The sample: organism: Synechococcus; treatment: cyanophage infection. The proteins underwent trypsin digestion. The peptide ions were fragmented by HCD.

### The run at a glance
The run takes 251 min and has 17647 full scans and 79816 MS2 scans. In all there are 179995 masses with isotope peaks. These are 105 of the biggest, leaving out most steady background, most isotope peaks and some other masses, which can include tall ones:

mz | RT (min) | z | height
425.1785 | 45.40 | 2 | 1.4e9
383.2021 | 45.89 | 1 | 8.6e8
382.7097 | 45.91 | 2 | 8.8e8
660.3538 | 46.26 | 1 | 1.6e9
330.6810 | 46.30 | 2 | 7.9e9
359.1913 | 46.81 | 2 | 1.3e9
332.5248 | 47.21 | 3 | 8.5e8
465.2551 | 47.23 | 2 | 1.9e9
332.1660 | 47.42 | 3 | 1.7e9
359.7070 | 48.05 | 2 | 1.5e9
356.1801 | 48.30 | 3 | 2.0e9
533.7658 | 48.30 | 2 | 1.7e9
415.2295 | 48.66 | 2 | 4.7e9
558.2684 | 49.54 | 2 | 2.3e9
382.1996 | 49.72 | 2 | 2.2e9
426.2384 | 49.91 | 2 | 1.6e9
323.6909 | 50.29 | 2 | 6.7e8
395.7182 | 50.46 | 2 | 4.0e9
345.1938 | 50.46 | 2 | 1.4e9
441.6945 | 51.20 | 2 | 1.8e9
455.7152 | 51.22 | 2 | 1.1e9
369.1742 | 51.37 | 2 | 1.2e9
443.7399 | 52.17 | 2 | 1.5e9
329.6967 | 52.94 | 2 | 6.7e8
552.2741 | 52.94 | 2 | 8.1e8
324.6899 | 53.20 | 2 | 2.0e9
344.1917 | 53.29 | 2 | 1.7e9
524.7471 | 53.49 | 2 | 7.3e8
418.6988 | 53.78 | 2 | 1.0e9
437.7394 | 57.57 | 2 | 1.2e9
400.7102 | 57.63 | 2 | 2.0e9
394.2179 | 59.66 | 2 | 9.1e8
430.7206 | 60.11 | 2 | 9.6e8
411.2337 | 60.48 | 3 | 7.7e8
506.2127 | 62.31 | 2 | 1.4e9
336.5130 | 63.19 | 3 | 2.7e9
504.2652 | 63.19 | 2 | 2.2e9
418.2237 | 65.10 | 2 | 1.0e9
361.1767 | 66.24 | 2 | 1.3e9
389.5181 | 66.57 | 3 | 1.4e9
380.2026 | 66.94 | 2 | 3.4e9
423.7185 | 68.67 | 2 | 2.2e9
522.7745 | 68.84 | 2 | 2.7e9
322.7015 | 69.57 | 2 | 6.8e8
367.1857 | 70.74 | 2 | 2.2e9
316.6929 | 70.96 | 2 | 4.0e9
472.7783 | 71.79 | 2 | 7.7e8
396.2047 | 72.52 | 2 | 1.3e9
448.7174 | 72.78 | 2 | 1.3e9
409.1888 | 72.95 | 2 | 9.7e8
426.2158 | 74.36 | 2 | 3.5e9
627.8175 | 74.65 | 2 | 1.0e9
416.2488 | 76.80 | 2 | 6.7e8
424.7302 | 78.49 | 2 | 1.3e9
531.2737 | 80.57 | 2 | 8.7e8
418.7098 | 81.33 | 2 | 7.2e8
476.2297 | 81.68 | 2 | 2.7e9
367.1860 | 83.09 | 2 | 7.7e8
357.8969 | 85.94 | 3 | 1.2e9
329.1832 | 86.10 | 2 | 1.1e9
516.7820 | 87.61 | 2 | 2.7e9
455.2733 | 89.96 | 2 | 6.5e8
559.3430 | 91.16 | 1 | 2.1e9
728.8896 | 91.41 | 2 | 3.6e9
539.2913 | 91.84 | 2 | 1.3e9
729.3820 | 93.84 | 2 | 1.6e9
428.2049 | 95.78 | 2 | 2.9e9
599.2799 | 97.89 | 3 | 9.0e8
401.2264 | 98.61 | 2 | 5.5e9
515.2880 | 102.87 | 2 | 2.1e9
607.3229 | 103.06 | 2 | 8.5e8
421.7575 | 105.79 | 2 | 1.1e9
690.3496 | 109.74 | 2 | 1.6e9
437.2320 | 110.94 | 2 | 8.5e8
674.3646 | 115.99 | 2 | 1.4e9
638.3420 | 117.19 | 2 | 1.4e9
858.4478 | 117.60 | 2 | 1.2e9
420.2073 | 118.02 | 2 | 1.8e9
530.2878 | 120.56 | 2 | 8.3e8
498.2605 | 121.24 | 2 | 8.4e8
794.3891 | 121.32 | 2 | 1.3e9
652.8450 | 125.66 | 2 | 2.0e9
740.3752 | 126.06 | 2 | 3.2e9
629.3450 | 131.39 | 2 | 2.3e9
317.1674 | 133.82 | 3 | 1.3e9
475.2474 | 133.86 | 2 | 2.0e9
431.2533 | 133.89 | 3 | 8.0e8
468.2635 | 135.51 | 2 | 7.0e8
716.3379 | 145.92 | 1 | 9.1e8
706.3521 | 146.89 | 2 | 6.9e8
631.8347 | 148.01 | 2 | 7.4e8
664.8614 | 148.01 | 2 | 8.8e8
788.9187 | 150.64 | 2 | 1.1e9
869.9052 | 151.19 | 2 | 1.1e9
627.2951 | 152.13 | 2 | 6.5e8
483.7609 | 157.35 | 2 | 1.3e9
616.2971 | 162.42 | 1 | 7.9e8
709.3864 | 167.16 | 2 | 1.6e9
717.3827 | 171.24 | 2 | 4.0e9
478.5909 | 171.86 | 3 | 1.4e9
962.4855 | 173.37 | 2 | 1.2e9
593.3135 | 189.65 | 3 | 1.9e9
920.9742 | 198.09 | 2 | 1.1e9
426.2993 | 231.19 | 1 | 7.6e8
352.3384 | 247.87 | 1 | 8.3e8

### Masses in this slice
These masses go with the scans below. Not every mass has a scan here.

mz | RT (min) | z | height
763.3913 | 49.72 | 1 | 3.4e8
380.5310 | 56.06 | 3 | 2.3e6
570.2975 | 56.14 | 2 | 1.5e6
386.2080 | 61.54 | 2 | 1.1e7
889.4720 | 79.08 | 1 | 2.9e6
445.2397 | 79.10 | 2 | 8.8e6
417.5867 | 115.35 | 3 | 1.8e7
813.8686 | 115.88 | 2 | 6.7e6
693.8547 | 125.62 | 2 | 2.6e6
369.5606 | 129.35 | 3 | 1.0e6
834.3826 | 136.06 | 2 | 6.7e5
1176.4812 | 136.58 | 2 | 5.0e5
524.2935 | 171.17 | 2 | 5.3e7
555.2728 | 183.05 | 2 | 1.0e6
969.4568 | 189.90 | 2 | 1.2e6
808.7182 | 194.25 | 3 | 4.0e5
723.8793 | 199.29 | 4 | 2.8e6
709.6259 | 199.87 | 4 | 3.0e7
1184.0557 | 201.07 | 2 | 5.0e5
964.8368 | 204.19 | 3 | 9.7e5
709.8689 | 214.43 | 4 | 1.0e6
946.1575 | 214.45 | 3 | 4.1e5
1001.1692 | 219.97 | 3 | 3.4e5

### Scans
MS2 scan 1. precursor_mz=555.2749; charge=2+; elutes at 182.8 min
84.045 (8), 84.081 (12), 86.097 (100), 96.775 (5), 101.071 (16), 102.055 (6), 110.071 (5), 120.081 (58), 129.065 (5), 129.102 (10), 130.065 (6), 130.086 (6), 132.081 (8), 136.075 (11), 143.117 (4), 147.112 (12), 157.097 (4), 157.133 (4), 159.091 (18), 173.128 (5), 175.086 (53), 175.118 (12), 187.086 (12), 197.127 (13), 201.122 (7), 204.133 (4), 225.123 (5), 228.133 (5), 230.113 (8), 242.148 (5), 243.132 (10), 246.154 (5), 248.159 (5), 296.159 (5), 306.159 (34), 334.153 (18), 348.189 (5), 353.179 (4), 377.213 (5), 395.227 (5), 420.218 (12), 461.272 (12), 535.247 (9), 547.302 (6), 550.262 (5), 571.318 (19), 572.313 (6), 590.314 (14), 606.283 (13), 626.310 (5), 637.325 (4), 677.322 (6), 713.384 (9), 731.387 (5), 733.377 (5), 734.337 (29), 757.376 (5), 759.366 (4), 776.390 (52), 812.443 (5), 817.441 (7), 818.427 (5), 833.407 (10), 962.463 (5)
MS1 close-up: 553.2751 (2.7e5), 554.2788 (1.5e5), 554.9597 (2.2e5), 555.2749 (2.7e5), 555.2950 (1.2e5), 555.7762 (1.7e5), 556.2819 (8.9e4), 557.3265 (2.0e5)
Ion assignments: 147.11 y1 +K; 461.27 y4 +SNI; 590.31 y5 +E; 776.39 y6 +W; 962.46 y7 +W; 334.15 b2 +FW; 129.10 y1-H2O; 130.09 y1-NH3; 759.37 y6-NH3; 306.16 a2; 228.13 int NI; 84.05 immonium E-H2O; 84.08 immonium K-NH3; 86.10 immonium L/I; 102.06 immonium E; 120.08 immonium F; 159.09 immonium W
Best match: FWWESNIK, probability 0.99

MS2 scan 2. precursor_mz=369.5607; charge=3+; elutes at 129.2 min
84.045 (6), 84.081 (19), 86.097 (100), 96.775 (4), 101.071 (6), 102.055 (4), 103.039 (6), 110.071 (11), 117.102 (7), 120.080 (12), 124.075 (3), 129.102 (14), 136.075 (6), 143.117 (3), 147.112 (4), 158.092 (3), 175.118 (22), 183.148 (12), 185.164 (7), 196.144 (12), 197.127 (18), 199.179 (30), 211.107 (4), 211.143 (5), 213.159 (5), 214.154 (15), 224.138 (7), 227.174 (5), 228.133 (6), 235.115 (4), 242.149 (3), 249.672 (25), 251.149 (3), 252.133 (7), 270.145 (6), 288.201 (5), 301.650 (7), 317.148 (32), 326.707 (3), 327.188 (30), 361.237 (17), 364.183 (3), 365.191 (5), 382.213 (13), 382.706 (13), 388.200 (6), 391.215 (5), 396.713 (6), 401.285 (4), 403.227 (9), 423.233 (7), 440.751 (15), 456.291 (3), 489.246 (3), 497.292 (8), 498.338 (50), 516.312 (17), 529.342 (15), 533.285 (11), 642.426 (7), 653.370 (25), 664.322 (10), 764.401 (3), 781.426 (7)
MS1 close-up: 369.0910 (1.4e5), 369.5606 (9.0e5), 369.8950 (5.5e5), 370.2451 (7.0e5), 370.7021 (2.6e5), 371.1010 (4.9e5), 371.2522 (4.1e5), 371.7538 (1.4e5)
Ion assignments: 175.12 y1 +R; 403.23 y3 +ID; 516.31 y4 +L; 653.37 y5 +H; 327.19 y5^2; 781.43 y6 +Q; 391.22 y6^2; 440.75 y7^2 +V; 497.29 y8^2 +I; 227.17 b2 +LI; 158.09 y1-NH3; 764.40 y6-NH3; 382.21 y6-H2O^2; 382.71 y6-NH3^2; 199.18 a2; 185.16 int IV-CO; 213.16 int IV; 228.13 int VQ; 251.15 int HL; 365.19 int VQH; 84.05 immonium Q-NH3; 86.10 immonium L/I; 101.07 immonium Q; 110.07 immonium H
Best match: LIVQHLIDR, probability 0.99

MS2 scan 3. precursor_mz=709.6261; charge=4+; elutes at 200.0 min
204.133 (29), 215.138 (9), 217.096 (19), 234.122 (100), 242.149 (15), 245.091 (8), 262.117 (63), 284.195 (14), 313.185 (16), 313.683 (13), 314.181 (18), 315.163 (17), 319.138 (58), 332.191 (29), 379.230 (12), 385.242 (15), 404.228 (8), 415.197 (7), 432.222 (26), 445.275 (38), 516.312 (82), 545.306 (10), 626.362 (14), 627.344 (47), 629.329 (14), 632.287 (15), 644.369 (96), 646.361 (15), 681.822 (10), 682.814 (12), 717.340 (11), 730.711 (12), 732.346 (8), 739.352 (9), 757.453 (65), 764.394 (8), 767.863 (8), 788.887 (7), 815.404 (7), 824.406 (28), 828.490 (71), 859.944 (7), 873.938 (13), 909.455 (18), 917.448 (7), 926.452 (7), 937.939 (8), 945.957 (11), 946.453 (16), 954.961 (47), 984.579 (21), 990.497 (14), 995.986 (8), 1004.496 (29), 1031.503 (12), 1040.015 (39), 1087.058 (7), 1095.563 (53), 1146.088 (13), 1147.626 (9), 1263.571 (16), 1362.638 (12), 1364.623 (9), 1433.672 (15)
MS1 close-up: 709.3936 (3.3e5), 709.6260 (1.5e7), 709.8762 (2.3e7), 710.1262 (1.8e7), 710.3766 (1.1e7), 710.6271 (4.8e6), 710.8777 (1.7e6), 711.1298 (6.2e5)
Ion assignments: 204.13 y2 +GK; 332.19 y3 +Q; 445.28 y4 +L; 516.31 y5 +A; 644.37 y6 +Q; 757.45 y7 +L; 379.23 y7^2; 828.49 y8 +A; 984.58 y10 +GV; 990.50 y18^2; 1095.56 y20^2 +PI; 730.71 y20^3; 1146.09 y21^2 +T; 764.39 y21^3; 262.12 b2 +NF; 319.14 b3 +G; 432.22 b4 +L; 545.31 b5 +L; 926.45 b16^2; 954.96 b17^2 +G; 1004.50 b18^2 +V; 1040.02 b19^2 +A; 314.18 y3-H2O; 315.16 y3-NH3; 627.34 y6-NH3; 1087.06 y20-NH3^2; 245.09 b2-NH3; 415.20 b4-NH3; 629.33 b6-NH3; 917.45 b16-H2O^2; 945.96 b17-H2O^2; 946.45 b17-NH3^2; 995.99 b18-NH3^2; 1031.50 b19-NH3^2; 234.12 a2; 404.23 a4; 215.14 int LT; 242.15 int LQ; 284.20 int GLL; 313.19 int ALQ; 385.24 int GLLT
Best match: NFGLLTPIEQHHAETYGVALQALQGK, probability 0.99

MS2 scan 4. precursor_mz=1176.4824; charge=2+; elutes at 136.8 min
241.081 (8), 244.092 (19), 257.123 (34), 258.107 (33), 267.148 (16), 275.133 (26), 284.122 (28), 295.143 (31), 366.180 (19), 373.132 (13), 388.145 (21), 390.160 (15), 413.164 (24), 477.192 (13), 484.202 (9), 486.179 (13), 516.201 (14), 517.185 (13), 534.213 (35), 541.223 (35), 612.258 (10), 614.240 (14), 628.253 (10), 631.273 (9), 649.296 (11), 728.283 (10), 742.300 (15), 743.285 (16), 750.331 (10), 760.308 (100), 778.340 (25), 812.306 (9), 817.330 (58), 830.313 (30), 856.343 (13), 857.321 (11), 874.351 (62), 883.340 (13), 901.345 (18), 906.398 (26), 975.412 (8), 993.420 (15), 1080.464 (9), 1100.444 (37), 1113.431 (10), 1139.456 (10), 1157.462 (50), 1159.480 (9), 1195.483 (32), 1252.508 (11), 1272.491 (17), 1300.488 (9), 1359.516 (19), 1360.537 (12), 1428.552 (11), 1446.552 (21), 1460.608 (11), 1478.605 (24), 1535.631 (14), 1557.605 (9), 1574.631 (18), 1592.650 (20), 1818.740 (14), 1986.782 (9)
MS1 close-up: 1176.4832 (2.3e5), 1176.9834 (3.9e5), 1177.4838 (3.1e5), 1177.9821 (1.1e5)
Ion assignments: 275.13 y2 +QQ; 390.16 y3 +D; 477.19 y4 +S; 534.21 y5 +G; 760.31 y7 +PE; 817.33 y8 +G; 874.35 y9 +G; 1100.44 y11 +PE; 1157.46 y12 +G; 1272.49 y13 +D; 1359.52 y14 +S; 1446.55 y15 +S; 1574.63 y16 +Q; 1986.78 y20; 295.14 b2 +FF; 366.18 b3 +A; 649.30 b6 +PDA; 778.34 b7 +E; 906.40 b8 +Q; 993.42 b9 +S; 1080.46 b10 +S; 1195.48 b11 +D; 1252.51 b12 +G; 1478.61 b14 +PE; 1535.63 b15 +G; 1592.65 b16 +G; 1818.74 b18 +PE; 257.12 y2-H2O; 258.11 y2-NH3; 373.13 y3-NH3; 516.20 y5-H2O; 517.19 y5-NH3; 742.30 y7-H2O; 743.29 y7-NH3; 856.34 y9-H2O; 857.32 y9-NH3; 1139.46 y12-H2O; 1428.55 y15-H2O; 1557.61 y16-NH3; 975.41 b9-H2O; 1460.61 b14-H2O; 267.15 a2; 244.09 int DQ; 284.12 int APD; 388.15 int GSDQ; 413.16 int PDAE; 486.18 int PEGSD; 541.22 int PDAEQ; 614.24 int PEGSDQ; 628.25 int PDAEQS
Best match: FFAPDAEQSSDGPEGGPEGSDQQ, probability 0.99

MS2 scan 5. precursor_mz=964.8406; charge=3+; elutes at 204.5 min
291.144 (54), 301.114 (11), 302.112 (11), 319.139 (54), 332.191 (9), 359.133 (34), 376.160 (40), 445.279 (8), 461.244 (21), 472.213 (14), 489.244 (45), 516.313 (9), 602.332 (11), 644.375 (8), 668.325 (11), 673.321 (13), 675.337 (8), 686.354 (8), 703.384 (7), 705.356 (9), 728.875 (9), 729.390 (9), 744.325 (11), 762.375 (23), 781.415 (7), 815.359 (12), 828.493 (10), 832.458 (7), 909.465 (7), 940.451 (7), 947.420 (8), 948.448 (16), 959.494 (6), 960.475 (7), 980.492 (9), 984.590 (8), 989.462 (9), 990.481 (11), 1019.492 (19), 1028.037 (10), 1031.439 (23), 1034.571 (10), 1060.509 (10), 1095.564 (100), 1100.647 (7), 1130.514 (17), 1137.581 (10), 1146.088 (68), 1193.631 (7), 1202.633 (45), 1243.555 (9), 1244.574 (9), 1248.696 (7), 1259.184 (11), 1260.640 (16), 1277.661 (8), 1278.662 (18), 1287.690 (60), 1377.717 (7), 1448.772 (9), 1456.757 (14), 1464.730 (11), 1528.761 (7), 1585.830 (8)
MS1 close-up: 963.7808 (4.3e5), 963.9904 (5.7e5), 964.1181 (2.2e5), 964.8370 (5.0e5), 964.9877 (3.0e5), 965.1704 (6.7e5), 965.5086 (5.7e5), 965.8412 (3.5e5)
Against scan 3, this peptide measures about 57.02 Da heavier. The peaks in common include scan 3's y4, y5, y6, y8, y10, y18^2, y20^2 and y21^2. Moved by the same mass: scan 3's b2 to 319.14, b3 to 376.16, b4 to 489.24, b5 to 602.33.
Ion assignments: 332.19 y3 +QGK; 445.28 y4 +L; 516.31 y5 +A; 644.38 y6 +Q; 828.49 y8 +AL; 984.59 y10 +GV; 1248.70 y12 +TY; 1377.72 y13 +E; 1448.77 y14 +A; 1585.83 y15 +H; 990.48 y18^2 +EQH; 1095.56 y20^2 +PI; 1146.09 y21^2 +T; 1202.63 y22^2 +L; 1259.18 y23^2 +L; 1287.69 y24^2 +G; 319.14 b2 +[Carbamidomethyl]-NF; 376.16 b3 +G; 489.24 b4 +L; 602.33 b5 +L; 703.38 b6 +T; 1137.58 y21-NH3^2; 1193.63 y22-H2O^2; 1278.66 y24-H2O^2; 302.11 b2-NH3; 359.13 b3-NH3; 472.21 b4-NH3; 686.35 b6-NH3; 291.14 a2
Best match: [Carbamidomethyl]-NFGLLTPIEQHHAETYGVALQALQGK, probability 0.55

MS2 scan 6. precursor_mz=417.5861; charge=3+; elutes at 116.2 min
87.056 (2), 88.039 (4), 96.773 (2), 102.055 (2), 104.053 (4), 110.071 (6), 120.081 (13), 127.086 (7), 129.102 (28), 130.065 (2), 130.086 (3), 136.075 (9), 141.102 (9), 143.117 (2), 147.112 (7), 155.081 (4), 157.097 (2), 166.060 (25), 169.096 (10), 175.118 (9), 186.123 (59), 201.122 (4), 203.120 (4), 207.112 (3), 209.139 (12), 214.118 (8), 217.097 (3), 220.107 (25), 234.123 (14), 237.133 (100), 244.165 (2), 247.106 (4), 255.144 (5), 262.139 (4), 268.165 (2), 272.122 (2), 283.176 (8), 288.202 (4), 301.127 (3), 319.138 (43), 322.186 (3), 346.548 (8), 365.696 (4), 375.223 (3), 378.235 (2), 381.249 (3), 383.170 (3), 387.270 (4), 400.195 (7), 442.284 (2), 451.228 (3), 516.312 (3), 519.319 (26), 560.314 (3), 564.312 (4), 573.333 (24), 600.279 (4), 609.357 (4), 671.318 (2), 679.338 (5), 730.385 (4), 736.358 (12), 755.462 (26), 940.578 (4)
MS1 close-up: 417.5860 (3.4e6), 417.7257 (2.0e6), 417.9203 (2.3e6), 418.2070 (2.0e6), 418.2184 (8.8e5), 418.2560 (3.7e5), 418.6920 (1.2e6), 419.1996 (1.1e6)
Ion assignments: 147.11 y1 +K; 262.14 y2 +D; 375.22 y3 +L; 755.46 y7; 378.24 y7^2; 442.28 y8^2 +K; 940.58 y9 +G; 519.32 y10^2 +P; 346.55 y10^3; 214.12 b2 +NV; 129.10 y1-H2O; 130.09 y1-NH3; 87.06 a1; 186.12 a2; 283.18 a3; 268.17 int PGL; 381.25 int PGLL; 609.36 int PGLLLD; 88.04 immonium D
Best match: NVPGKPGLLLDK, probability 0.99

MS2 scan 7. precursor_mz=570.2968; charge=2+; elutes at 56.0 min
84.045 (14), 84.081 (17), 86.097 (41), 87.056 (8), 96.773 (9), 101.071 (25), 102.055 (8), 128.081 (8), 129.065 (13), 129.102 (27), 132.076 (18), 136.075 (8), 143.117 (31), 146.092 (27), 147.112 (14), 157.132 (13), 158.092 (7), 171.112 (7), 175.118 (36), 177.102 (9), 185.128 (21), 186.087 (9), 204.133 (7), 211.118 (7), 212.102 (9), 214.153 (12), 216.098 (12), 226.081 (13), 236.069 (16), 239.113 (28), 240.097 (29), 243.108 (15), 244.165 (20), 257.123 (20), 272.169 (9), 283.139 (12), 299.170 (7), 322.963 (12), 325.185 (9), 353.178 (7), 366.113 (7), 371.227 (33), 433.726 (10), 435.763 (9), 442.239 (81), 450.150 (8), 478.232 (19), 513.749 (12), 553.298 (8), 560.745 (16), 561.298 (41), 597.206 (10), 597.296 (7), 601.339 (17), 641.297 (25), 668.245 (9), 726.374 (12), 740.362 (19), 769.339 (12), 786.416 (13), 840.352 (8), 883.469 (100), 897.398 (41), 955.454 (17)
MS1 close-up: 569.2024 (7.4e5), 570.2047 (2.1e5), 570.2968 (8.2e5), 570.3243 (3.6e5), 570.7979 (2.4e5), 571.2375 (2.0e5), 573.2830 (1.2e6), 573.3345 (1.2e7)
Ion assignments: 175.12 y1 +R; 641.30 y5; 740.36 y6 +V; 955.45 y8 +SQ; 478.23 y8^2; 513.75 y9^2 +A; 185.13 b2 +IA; 158.09 y1-NH3; 157.13 a2; 244.17 a3; 84.05 immonium E-H2O; 86.10 immonium L/I; 101.07 immonium Q; 102.06 immonium E
Best match: IASQVEEHAR, probability 0.90

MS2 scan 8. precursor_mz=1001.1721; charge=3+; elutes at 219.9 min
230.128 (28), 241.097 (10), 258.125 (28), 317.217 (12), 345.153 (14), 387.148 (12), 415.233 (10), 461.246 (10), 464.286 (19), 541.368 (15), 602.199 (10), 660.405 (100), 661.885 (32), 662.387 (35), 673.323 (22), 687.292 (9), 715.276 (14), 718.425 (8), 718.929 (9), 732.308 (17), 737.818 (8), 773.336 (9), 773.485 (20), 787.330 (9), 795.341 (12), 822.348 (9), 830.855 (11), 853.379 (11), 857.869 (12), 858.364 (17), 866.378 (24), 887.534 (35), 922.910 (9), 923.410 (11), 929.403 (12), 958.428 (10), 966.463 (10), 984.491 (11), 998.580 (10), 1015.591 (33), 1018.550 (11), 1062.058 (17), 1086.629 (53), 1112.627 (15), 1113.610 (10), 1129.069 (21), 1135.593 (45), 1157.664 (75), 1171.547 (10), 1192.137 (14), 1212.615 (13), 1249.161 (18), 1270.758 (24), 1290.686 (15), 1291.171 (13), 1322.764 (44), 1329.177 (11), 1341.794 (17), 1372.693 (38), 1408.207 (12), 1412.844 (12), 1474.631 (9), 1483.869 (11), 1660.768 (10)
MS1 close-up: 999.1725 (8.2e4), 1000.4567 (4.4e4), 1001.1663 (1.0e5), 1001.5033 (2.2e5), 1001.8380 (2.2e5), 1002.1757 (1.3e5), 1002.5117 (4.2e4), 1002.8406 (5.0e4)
Ion assignments: 317.22 y3 +AVK; 464.29 y4 +F; 660.41 y6 +PV; 773.49 y7 +I; 887.53 y8 +N; 1015.59 y9 +Q; 1086.63 y10 +A; 1157.66 y11 +A; 1270.76 y12 +I; 1341.79 y13 +A; 1483.87 y15 +AA; 1018.55 y20^2; 1062.06 y21^2 +S; 1135.59 y22^2 +F; 1192.14 y23^2 +I; 1249.16 y24^2 +N; 1329.18 y25^2 +C[Carbamidomethyl]; 1372.69 y26^2 +S; 1408.21 y27^2 +A; 258.13 b2 +WA; 345.15 b3 +S; 732.31 b6 +C[Carbamidomethyl]NI; 795.34 b14^2; 830.86 b15^2 +A; 866.38 b16^2 +A; 922.91 b17^2 +I; 958.43 b18^2 +A; 1171.55 b22^2; 602.20 b5-NH3; 715.28 b6-NH3; 822.35 b15-NH3^2; 857.87 b16-NH3^2; 230.13 a2; 415.23 int PVFA; 858.36 b16-NH3^2 isotope; 923.41 b17^2 isotope
Best match: WASC[Carbamidomethyl]NIFSTQDHAAAAIAAQNIPVFAVK, probability 0.99

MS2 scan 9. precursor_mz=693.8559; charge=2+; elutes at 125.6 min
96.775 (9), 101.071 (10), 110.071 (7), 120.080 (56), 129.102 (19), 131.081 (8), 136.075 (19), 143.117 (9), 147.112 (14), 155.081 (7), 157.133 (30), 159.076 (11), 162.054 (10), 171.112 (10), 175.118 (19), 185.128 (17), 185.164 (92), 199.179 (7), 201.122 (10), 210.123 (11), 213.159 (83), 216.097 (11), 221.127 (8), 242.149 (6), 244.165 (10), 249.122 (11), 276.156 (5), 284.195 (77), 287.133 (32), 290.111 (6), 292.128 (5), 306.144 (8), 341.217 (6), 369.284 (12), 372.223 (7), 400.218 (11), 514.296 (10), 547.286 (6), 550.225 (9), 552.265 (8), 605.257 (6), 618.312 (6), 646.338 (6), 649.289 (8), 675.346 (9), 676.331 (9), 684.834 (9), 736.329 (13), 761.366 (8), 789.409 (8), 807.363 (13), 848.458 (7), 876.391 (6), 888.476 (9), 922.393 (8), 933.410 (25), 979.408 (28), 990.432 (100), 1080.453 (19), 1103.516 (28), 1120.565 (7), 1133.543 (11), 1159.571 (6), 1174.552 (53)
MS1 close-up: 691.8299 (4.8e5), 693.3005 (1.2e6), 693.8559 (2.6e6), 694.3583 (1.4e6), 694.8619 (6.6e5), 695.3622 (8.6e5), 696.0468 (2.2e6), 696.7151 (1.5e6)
Ion assignments: 147.11 y1 +K; 276.16 y2 +E; 646.34 y5 +EQL; 761.37 y6 +D; 876.39 y7 +D; 933.41 y8 +G; 990.43 y9 +G; 1103.52 y10 +L; 552.27 y10^2; 1174.55 y11 +A; 213.16 b2 +LV; 284.20 b3 +A; 129.10 y1-H2O; 185.16 a2; 143.12 int VA-CO; 157.13 int AL-CO; 171.11 int VA; 185.13 int AL; 242.15 int QL; 341.22 int VALG; 101.07 immonium Q
Best match: LVALGGDDEQLEK, probability 0.99

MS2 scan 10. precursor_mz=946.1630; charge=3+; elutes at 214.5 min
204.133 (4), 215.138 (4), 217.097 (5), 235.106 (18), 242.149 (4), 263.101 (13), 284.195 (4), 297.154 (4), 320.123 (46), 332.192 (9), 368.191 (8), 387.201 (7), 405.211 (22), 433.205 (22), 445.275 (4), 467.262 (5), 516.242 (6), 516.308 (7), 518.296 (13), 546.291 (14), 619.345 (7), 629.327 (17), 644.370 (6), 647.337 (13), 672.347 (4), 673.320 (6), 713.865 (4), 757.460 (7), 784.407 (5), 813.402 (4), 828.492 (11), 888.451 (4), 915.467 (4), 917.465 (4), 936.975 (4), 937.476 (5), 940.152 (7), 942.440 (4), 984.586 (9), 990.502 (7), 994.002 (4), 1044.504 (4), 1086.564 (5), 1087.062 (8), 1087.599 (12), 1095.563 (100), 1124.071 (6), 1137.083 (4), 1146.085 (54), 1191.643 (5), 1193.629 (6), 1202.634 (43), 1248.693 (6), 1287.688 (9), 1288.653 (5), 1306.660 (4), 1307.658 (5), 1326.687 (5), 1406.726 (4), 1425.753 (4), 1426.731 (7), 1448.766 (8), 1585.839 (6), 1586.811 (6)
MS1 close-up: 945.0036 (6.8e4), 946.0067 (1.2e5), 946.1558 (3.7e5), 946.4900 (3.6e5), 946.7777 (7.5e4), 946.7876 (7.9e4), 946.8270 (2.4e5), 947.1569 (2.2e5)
Compared with scan 3, this peptide measures about 0.99 Da heavier. The peaks in common include scan 3's y5, y6, y7, y8, y10, y18^2, y20^2 and y21^2. Shifted by that mass: scan 3's b2 to 263.10, b3 to 320.12, b4 to 433.21, b5 to 546.29.
Ion assignments: 204.13 y2 +GK; 332.19 y3 +Q; 445.28 y4 +L; 516.31 y5 +A; 644.37 y6 +Q; 757.46 y7 +L; 828.49 y8 +A; 984.59 y10 +GV; 1248.69 y12 +TY; 1448.77 y14 +AE; 1585.84 y15 +H; 990.50 y18^2 +EQH; 1095.56 y20^2 +PI; 1146.09 y21^2 +T; 1202.63 y22^2 +L; 1287.69 y24^2 +GL; 263.10 b2 +N[Deamidated]F; 320.12 b3 +G; 433.21 b4 +L; 546.29 b5 +L; 647.34 b6 +T; 784.41 y15-H2O^2; 917.47 y17-NH3^2; 1086.56 y20-H2O^2; 1087.06 y20-NH3^2; 1137.08 y21-H2O^2; 1193.63 y22-H2O^2; 629.33 b6-H2O; 235.11 a2; 405.21 a4; 518.30 a5; 619.35 a6; 940.15 p-H2O^3; 215.14 int LT; 242.15 int LQ; 284.20 int GLL
Best match: N[Deamidated]FGLLTPIEQHHAETYGVALQALQGK, probability 0.98

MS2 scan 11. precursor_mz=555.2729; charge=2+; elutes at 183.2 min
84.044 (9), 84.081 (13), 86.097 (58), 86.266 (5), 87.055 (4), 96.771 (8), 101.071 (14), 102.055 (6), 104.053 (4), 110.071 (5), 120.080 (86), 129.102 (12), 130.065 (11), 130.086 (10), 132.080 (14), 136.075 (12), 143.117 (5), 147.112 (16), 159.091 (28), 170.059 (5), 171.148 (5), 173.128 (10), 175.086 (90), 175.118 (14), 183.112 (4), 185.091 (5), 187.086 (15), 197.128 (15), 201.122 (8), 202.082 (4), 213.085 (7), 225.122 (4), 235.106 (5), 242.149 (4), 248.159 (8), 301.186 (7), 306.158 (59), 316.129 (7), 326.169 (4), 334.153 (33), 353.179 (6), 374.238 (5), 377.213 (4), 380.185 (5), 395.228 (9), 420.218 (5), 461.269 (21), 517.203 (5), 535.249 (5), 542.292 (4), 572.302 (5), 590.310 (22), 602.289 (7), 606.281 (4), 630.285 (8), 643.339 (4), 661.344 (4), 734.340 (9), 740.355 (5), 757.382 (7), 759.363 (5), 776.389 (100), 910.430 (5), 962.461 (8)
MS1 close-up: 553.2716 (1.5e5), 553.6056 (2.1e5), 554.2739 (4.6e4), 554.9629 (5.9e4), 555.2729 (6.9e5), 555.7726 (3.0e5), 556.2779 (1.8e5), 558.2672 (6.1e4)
Same precursor as scan 1 and at about the same time. Recurring here: that scan's b2, y1, y4, y5, y6 and y7.
Ion assignments: 147.11 y1 +K; 374.24 y3 +NI; 461.27 y4 +S; 590.31 y5 +E; 776.39 y6 +W; 962.46 y7 +W; 334.15 b2 +FW; 129.10 y1-H2O; 130.09 y1-NH3; 572.30 y5-H2O; 759.36 y6-NH3; 380.19 y6-NH3^2; 306.16 a2; 202.08 int SN; 316.13 int WE; 517.20 int WESN; 84.04 immonium E-H2O; 84.08 immonium K-NH3; 86.10 immonium L/I; 87.06 immonium N; 102.06 immonium E; 120.08 immonium F; 159.09 immonium W
Best match: FWWESNIK, probability 0.99

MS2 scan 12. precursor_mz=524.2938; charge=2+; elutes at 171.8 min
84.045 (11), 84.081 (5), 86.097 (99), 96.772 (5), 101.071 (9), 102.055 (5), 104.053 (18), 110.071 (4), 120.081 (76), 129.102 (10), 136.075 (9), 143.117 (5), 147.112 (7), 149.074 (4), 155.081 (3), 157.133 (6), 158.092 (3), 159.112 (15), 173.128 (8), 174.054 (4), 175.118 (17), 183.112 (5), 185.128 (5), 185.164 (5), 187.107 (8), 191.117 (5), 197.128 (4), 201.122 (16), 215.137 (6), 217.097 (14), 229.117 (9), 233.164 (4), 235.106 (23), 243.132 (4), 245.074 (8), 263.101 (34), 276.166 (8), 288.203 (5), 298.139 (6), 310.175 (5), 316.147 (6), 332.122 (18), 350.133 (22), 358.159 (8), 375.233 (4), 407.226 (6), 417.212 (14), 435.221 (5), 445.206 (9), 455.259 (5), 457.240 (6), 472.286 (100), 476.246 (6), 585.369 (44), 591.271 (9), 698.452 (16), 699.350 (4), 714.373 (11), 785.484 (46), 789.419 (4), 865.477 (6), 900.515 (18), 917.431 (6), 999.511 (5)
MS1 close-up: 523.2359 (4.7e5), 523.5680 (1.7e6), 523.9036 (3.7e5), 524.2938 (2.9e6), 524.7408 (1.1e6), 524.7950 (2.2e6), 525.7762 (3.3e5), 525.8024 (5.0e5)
Ion assignments: 175.12 y1 +R; 288.20 y2 +I; 375.23 y3 +S; 472.29 y4 +P; 585.37 y5 +L; 698.45 y6 +L; 785.48 y7 +S; 900.52 y8 +D; 263.10 b2 +FD; 350.13 b3 +S; 158.09 y1-NH3; 455.26 y4-NH3; 332.12 b3-H2O; 445.21 b4-H2O; 235.11 a2; 173.13 int SL-CO; 183.11 int SL-H2O; 201.12 int SL; 298.14 int DSL-H2O; 316.15 int DSL; 86.10 immonium L/I; 120.08 immonium F
Best match: FDSLLPSIR, probability 0.99

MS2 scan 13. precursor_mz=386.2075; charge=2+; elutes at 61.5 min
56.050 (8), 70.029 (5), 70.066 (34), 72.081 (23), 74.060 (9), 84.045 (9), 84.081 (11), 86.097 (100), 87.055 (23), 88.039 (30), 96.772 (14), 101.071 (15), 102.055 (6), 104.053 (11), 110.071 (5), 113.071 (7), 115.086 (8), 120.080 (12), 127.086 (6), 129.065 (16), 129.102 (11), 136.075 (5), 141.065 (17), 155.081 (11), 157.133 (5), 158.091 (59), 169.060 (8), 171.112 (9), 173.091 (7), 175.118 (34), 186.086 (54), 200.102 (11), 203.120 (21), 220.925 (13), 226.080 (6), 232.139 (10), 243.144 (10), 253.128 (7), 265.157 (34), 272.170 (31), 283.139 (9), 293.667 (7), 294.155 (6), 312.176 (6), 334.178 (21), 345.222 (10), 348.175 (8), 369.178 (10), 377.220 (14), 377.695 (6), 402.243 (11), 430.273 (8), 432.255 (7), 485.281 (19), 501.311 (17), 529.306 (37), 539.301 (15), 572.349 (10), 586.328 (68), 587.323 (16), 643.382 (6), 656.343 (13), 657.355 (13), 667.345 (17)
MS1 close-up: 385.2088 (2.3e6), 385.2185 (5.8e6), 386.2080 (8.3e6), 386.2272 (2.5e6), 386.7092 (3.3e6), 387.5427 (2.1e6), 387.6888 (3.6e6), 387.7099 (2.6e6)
Ion assignments: 175.12 y1 +R; 232.14 y2 +G; 345.22 y3 +L; 432.26 y4 +S; 529.31 y5 +P; 265.16 y5^2; 586.33 y6 +G; 293.67 y6^2; 186.09 b2 +NA; 169.06 b2-NH3; 226.08 b3-NH3; 87.06 a1; 158.09 a2; 377.70 p-NH3^2; 101.07 int AG-CO; 127.09 int GP-CO; 129.07 int AG; 155.08 int GP; 171.11 int LG; 70.07 immonium P; 86.10 immonium L/I
Best match: NAGPSLGR, probability 0.99

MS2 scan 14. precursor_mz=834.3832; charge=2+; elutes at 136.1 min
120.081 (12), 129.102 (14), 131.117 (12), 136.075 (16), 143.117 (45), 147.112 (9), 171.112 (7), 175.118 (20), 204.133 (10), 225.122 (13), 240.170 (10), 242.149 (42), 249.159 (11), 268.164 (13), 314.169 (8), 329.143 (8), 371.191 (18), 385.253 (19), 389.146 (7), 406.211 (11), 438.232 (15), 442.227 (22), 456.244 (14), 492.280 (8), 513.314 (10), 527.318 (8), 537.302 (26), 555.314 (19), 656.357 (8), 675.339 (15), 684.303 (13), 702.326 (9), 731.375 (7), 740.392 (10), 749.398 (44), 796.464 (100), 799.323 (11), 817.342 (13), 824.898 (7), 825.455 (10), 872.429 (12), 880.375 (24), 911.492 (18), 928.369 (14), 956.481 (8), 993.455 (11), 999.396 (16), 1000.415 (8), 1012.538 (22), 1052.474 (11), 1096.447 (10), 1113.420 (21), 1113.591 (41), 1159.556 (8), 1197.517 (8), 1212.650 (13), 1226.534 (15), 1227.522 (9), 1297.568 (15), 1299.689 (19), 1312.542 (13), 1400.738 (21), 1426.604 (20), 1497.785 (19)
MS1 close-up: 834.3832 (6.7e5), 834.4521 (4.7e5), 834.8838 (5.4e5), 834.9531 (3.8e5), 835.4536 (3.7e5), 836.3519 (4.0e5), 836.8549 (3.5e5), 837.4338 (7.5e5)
Ion assignments: 147.11 y1 +K; 406.21 y3 +AM[Carbamidomethyl]; 684.30 y5 +YD; 799.32 y6 +D; 928.37 y7 +E; 999.40 y8 +A; 1226.53 y10 +IN; 1297.57 y11 +A; 1426.60 y12 +E; 242.15 b2 +LQ; 371.19 b3 +E; 442.23 b4 +A; 555.31 b5 +I; 740.39 b7 +NA; 129.10 y1-H2O; 225.12 b2-NH3; 537.30 b5-H2O; 527.32 a5; 314.17 int EAI; 329.14 int QEA; 136.08 immonium Y
Best match: LQEAINAEDYDAM[Carbamidomethyl]K, probability 0.70

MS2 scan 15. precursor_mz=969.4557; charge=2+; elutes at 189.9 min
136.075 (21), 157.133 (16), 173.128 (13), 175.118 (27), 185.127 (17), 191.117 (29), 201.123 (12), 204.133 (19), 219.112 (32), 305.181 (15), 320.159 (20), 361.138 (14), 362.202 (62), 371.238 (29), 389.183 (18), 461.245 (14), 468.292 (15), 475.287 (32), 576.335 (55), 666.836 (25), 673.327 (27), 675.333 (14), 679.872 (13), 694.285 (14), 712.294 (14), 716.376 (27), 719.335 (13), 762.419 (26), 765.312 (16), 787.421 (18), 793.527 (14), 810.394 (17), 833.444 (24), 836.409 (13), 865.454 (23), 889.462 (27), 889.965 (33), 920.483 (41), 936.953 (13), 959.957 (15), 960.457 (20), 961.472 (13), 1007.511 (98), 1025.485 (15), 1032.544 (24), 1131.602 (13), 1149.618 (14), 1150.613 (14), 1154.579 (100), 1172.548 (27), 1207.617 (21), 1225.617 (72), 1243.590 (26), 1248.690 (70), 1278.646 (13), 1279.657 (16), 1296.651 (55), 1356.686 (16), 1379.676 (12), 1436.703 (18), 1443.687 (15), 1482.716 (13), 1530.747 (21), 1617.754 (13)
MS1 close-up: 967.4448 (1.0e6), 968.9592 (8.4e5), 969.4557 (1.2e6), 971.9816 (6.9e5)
Ion assignments: 204.13 y2 +GK; 305.18 y3 +T; 362.20 y4 +G; 475.29 y5 +L; 576.34 y6 +T; 762.42 y7 +W; 833.44 y8 +A; 920.48 y9 +S; 1007.51 y10 +S; 1154.58 y11 +F; 1225.62 y12 +A; 1296.65 y13 +A; 1443.69 y14 +M[Oxidation]; 1617.75 y16 +SS; 219.11 b2 +AF; 320.16 b3 +T; 712.29 b7; 1207.62 y12-H2O; 1278.65 y13-H2O; 389.18 b4-H2O; 694.29 b7-H2O; 719.34 b8-CH4SO; 191.12 a2; 936.95 p-CH4SO^2; 959.96 p-H2O^2; 960.46 p-H2O^2 isotope; 1279.66 y13-H2O isotope
Best match: AFTSSM[Oxidation]AAFSSAWTLGTGK at M+1, probability 0.99

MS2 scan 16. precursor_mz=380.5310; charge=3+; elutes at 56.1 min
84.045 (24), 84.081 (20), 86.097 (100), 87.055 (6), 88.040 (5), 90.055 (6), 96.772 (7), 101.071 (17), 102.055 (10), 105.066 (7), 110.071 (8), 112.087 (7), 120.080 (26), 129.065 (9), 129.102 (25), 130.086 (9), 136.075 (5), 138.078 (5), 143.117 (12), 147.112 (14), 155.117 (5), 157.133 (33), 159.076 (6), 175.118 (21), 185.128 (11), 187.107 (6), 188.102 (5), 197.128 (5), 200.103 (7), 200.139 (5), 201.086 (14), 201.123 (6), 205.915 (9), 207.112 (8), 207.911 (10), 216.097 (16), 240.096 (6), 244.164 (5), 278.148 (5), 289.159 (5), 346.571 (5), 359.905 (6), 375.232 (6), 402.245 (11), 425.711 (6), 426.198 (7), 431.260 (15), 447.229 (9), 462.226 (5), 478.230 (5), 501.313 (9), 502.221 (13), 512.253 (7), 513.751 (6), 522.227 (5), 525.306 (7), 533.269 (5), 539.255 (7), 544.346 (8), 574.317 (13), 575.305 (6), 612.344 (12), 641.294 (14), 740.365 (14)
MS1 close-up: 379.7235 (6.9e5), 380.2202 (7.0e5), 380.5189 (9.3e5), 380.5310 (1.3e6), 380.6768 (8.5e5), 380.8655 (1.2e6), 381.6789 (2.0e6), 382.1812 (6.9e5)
The same neutral mass as scan 7, in a different charge state and at about the same time. Shared peaks include scan 7's b2, y1, y5, y6, y8^2 and y9^2.
Ion assignments: 175.12 y1 +R; 512.25 y4 +EHA; 641.29 y5 +E; 740.37 y6 +V; 478.23 y8^2 +SQ; 513.75 y9^2 +A; 185.13 b2 +IA; 425.71 y7-H2O^2; 426.20 y7-NH3^2; 157.13 a2; 244.16 a3; 84.05 immonium E-H2O; 86.10 immonium L/I; 101.07 immonium Q; 102.06 immonium E; 110.07 immonium H; 112.09 immonium R-NH3
Best match: IASQVEEHAR, probability 0.99

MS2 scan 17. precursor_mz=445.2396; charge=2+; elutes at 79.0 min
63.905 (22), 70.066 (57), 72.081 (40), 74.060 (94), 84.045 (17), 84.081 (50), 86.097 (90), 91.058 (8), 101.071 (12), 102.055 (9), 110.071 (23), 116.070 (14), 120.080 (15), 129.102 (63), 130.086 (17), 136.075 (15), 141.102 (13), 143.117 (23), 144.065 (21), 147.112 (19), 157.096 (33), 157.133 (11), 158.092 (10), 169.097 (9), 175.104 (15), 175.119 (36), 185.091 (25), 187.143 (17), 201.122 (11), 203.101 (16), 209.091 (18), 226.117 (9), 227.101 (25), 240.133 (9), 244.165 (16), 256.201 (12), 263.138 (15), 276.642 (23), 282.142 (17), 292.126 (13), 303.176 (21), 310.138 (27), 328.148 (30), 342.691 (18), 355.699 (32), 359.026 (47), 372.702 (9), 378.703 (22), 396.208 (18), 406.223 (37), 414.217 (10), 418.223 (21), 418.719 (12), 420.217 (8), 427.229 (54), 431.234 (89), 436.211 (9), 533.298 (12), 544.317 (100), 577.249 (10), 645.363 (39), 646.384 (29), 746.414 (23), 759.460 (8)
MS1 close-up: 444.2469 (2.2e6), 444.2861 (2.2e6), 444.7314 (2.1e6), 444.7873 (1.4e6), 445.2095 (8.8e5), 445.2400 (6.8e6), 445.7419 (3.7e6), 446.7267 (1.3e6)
Ion assignments: 175.12 y1 +R; 303.18 y2 +Q; 431.23 y3 +Q; 544.32 y4 +L; 645.36 y5 +T; 746.41 y6 +T; 144.07 b1 +[Acetyl]-T; 158.09 y1-NH3; 227.10 b2-H2O; 328.15 b3-H2O; 116.07 a1; 74.06 immonium T; 84.05 immonium Q-NH3; 86.10 immonium L/I; 101.07 immonium Q
Best match: [Acetyl]-TTTLQQR, probability 0.99

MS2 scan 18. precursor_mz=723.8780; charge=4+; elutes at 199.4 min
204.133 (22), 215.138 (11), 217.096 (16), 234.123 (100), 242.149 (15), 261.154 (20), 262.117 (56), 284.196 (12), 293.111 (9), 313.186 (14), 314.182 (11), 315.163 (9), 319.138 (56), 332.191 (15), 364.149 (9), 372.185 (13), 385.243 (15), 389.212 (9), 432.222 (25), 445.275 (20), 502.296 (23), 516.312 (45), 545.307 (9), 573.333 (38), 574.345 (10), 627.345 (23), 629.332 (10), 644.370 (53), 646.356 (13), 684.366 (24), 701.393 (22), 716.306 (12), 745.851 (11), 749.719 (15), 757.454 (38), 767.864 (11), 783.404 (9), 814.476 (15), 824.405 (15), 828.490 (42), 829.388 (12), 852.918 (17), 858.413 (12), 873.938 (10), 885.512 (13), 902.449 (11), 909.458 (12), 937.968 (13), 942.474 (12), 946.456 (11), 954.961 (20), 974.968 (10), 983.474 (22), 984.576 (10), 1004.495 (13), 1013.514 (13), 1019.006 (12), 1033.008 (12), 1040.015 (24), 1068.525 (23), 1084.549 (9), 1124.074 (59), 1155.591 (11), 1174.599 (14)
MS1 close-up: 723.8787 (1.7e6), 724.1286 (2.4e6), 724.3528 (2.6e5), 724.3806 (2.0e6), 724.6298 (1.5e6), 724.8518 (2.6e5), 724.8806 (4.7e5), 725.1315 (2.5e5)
Ion assignments: 204.13 y2 +GK; 332.19 y3 +Q; 445.28 y4 +L; 516.31 y5 +A; 644.37 y6 +Q; 757.45 y7 +L; 828.49 y8 +A; 984.58 y10 +GV; 1019.01 y18^2; 1124.07 y20^2 +PI; 749.72 y20^3; 1174.60 y21^2 +T; 783.40 y21^3; 262.12 b2 +NF; 319.14 b3 +G; 432.22 b4 +L; 545.31 b5 +L; 646.36 b6 +T; 954.96 b16^2; 983.47 b17^2 +G; 1033.01 b18^2 +V; 1068.53 b19^2 +A; 314.18 y3-H2O; 315.16 y3-NH3; 627.35 y6-NH3; 629.33 b6-NH3; 946.46 b16-NH3^2; 974.97 b17-NH3^2; 234.12 a2; 215.14 int LT; 242.15 int LQ; 284.20 int GLL; 313.19 int ALQ; 385.24 int GLLT
Best match: NFGLLTPIEQH[Carbamidomethyl]HAETYGVALQALQGK, probability 0.30; alternatively NFGLLTPIEQHH[Carbamidomethyl]AETYGVALQALQGK, probability 0.30; alternatively NFGLLTPIE[Carbamidomethyl]QHHAETYGVALQALQGK, probability 0.10; alternatively NFGLLTPIEQHHAE[Carbamidomethyl]TYGVALQALQGK, probability 0.10

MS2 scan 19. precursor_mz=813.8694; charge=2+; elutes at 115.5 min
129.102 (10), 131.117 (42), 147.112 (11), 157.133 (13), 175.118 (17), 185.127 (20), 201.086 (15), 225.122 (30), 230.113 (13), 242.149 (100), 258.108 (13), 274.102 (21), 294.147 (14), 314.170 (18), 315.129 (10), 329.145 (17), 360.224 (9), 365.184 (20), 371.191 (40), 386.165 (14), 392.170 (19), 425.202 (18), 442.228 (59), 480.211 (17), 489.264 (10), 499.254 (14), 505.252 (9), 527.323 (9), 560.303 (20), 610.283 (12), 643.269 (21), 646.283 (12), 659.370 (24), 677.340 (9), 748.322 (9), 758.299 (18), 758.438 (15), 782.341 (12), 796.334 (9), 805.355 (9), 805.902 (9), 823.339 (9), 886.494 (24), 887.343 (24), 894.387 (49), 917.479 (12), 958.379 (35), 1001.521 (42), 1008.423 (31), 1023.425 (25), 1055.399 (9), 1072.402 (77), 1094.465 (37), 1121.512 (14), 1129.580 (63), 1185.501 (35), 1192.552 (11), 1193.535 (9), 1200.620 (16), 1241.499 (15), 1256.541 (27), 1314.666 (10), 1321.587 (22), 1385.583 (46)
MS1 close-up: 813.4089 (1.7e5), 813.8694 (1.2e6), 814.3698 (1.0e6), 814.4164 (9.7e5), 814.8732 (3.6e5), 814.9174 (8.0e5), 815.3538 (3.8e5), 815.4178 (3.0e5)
Ion assignments: 147.11 y1 +K; 294.15 y2 +M[Oxidation]; 365.18 y3 +A; 480.21 y4 +D; 643.27 y5 +Y; 758.30 y6 +D; 887.34 y7 +E; 958.38 y8 +A; 1185.50 y10 +IN; 1256.54 y11 +A; 1385.58 y12 +E; 242.15 b2 +LQ; 371.19 b3 +E; 442.23 b4 +A; 129.10 y1-H2O; 823.34 y7-CH4SO; 1008.42 y9-CH4SO; 1055.40 y9-NH3; 1121.51 y10-CH4SO; 1321.59 y12-CH4SO; 748.32 y13-H2O^2; 225.12 b2-NH3; 425.20 b4-NH3; 805.36 p-NH3^2; 314.17 int EAI; 315.13 int NAE; 329.15 int QEA
Best match: LQEAINAEDYDAM[Oxidation]K, probability 0.99

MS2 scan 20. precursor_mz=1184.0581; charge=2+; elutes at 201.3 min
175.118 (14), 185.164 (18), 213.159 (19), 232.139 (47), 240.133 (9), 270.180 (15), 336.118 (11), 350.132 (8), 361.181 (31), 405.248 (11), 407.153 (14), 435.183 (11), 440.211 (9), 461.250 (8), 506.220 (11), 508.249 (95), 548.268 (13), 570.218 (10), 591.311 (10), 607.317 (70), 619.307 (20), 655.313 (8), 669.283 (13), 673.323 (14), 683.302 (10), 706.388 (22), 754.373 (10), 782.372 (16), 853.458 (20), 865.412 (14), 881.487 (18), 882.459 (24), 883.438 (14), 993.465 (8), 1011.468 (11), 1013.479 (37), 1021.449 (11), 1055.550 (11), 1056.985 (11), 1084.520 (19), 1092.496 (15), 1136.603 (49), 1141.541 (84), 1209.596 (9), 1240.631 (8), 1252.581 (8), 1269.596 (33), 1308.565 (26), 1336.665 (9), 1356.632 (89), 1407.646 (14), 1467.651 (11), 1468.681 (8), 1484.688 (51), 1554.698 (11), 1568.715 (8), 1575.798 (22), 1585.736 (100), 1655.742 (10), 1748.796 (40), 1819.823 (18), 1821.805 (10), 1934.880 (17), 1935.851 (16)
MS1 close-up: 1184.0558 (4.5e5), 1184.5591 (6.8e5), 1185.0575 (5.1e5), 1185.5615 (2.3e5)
Ion assignments: 175.12 y1 +R; 232.14 y2 +G; 361.18 y3 +E; 508.25 y4 +F; 607.32 y5 +V; 706.39 y6 +V; 853.46 y7 +F; 1013.48 y8 +C[Carbamidomethyl]; 1084.52 y9 +A; 1141.54 y10 +G; 1269.60 y11 +Q; 1356.63 y12 +S; 1484.69 y13 +Q; 1585.74 y14 +T; 1748.80 y15 +Y; 1819.82 y16 +A; 213.16 b2 +IV; 270.18 b3 +G; 548.27 b5 +YD; 619.31 b6 +A; 782.37 b7 +Y; 1011.47 b9 +TQ; 1252.58 y11-NH3; 1467.65 y13-NH3; 1568.72 y14-NH3; 865.41 b8-H2O; 993.47 b9-H2O; 185.16 a2; 591.31 a6; 754.37 a7; 336.12 int GYD; 350.13 int YDA; 407.15 int GYDA; 435.18 int VGYD
Best match: IVGYDAYTQSQGAC[Carbamidomethyl]FVVFEGR, probability 0.99

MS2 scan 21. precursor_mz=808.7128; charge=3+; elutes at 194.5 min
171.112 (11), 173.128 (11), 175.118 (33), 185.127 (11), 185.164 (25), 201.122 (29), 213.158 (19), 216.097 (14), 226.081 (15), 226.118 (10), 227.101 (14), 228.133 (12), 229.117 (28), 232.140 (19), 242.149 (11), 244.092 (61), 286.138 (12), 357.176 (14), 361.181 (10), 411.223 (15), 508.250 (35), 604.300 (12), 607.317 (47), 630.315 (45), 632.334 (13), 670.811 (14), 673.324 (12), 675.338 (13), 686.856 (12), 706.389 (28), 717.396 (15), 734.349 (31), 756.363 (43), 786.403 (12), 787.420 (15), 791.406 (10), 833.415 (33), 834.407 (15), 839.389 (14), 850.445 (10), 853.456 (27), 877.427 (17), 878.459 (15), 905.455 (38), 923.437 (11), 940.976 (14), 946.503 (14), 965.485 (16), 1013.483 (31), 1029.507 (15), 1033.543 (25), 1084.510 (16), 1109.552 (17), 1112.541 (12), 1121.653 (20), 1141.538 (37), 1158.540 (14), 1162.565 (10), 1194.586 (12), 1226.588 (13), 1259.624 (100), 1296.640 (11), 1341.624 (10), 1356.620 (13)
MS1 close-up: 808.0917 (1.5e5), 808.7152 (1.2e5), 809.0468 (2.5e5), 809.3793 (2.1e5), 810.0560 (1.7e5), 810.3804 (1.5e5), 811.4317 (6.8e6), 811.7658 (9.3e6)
Ion assignments: 175.12 y1 +R; 232.14 y2 +G; 361.18 y3 +E; 508.25 y4 +F; 607.32 y5 +V; 706.39 y6 +V; 853.46 y7 +F; 1013.48 y8 +C[Carbamidomethyl]; 1084.51 y9 +A; 1141.54 y10 +G; 1356.62 y12 +SQ; 171.11 b1 +[Carbamidomethyl]-I; 839.39 b7
Best match: [Carbamidomethyl]-IVGYDAYTQSQGAC[Carbamidomethyl]FVVFEGR, probability 0.35; alternatively IVGYD[Carbamidomethyl]AYTQSQGAC[Carbamidomethyl]FVVFEGR, probability 0.20

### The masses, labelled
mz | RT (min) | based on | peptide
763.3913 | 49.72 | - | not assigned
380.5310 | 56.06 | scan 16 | IASQVEEHAR
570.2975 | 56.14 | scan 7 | IASQVEEHAR
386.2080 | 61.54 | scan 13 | NAGPSLGR
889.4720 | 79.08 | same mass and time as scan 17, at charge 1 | [Acetyl]-TTTLQQR
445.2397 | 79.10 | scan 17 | [Acetyl]-TTTLQQR
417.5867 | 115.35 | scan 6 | NVPGKPGLLLDK
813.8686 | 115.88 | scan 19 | LQEAINAEDYDAM[Oxidation]K
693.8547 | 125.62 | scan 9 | LVALGGDDEQLEK
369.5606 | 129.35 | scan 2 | LIVQHLIDR
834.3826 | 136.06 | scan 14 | LQEAINAEDYDAM[Carbamidomethyl]K (uncertain)
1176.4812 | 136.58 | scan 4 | FFAPDAEQSSDGPEGGPEGSDQQ
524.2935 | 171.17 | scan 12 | FDSLLPSIR
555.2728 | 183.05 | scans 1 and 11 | FWWESNIK
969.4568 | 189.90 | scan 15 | AFTSSM[Oxidation]AAFSSAWTLGTGK at M+1
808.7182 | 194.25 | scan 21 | [Carbamidomethyl]-IVGYDAYTQSQGAC[Carbamidomethyl]FVVFEGR (only a guess)
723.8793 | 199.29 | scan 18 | NFGLLTPIEQH[Carbamidomethyl]HAETYGVALQALQGK (only a guess)
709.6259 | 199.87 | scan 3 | NFGLLTPIEQHHAETYGVALQALQGK
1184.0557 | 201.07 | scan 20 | IVGYDAYTQSQGAC[Carbamidomethyl]FVVFEGR
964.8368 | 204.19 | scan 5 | [Carbamidomethyl]-NFGLLTPIEQHHAETYGVALQALQGK (uncertain)
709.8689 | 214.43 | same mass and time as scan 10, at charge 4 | N[Deamidated]FGLLTPIEQHHAETYGVALQALQGK
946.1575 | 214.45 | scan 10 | N[Deamidated]FGLLTPIEQHHAETYGVALQALQGK
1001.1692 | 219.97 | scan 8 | WASC[Carbamidomethyl]NIFSTQDHAAAAIAAQNIPVFAVK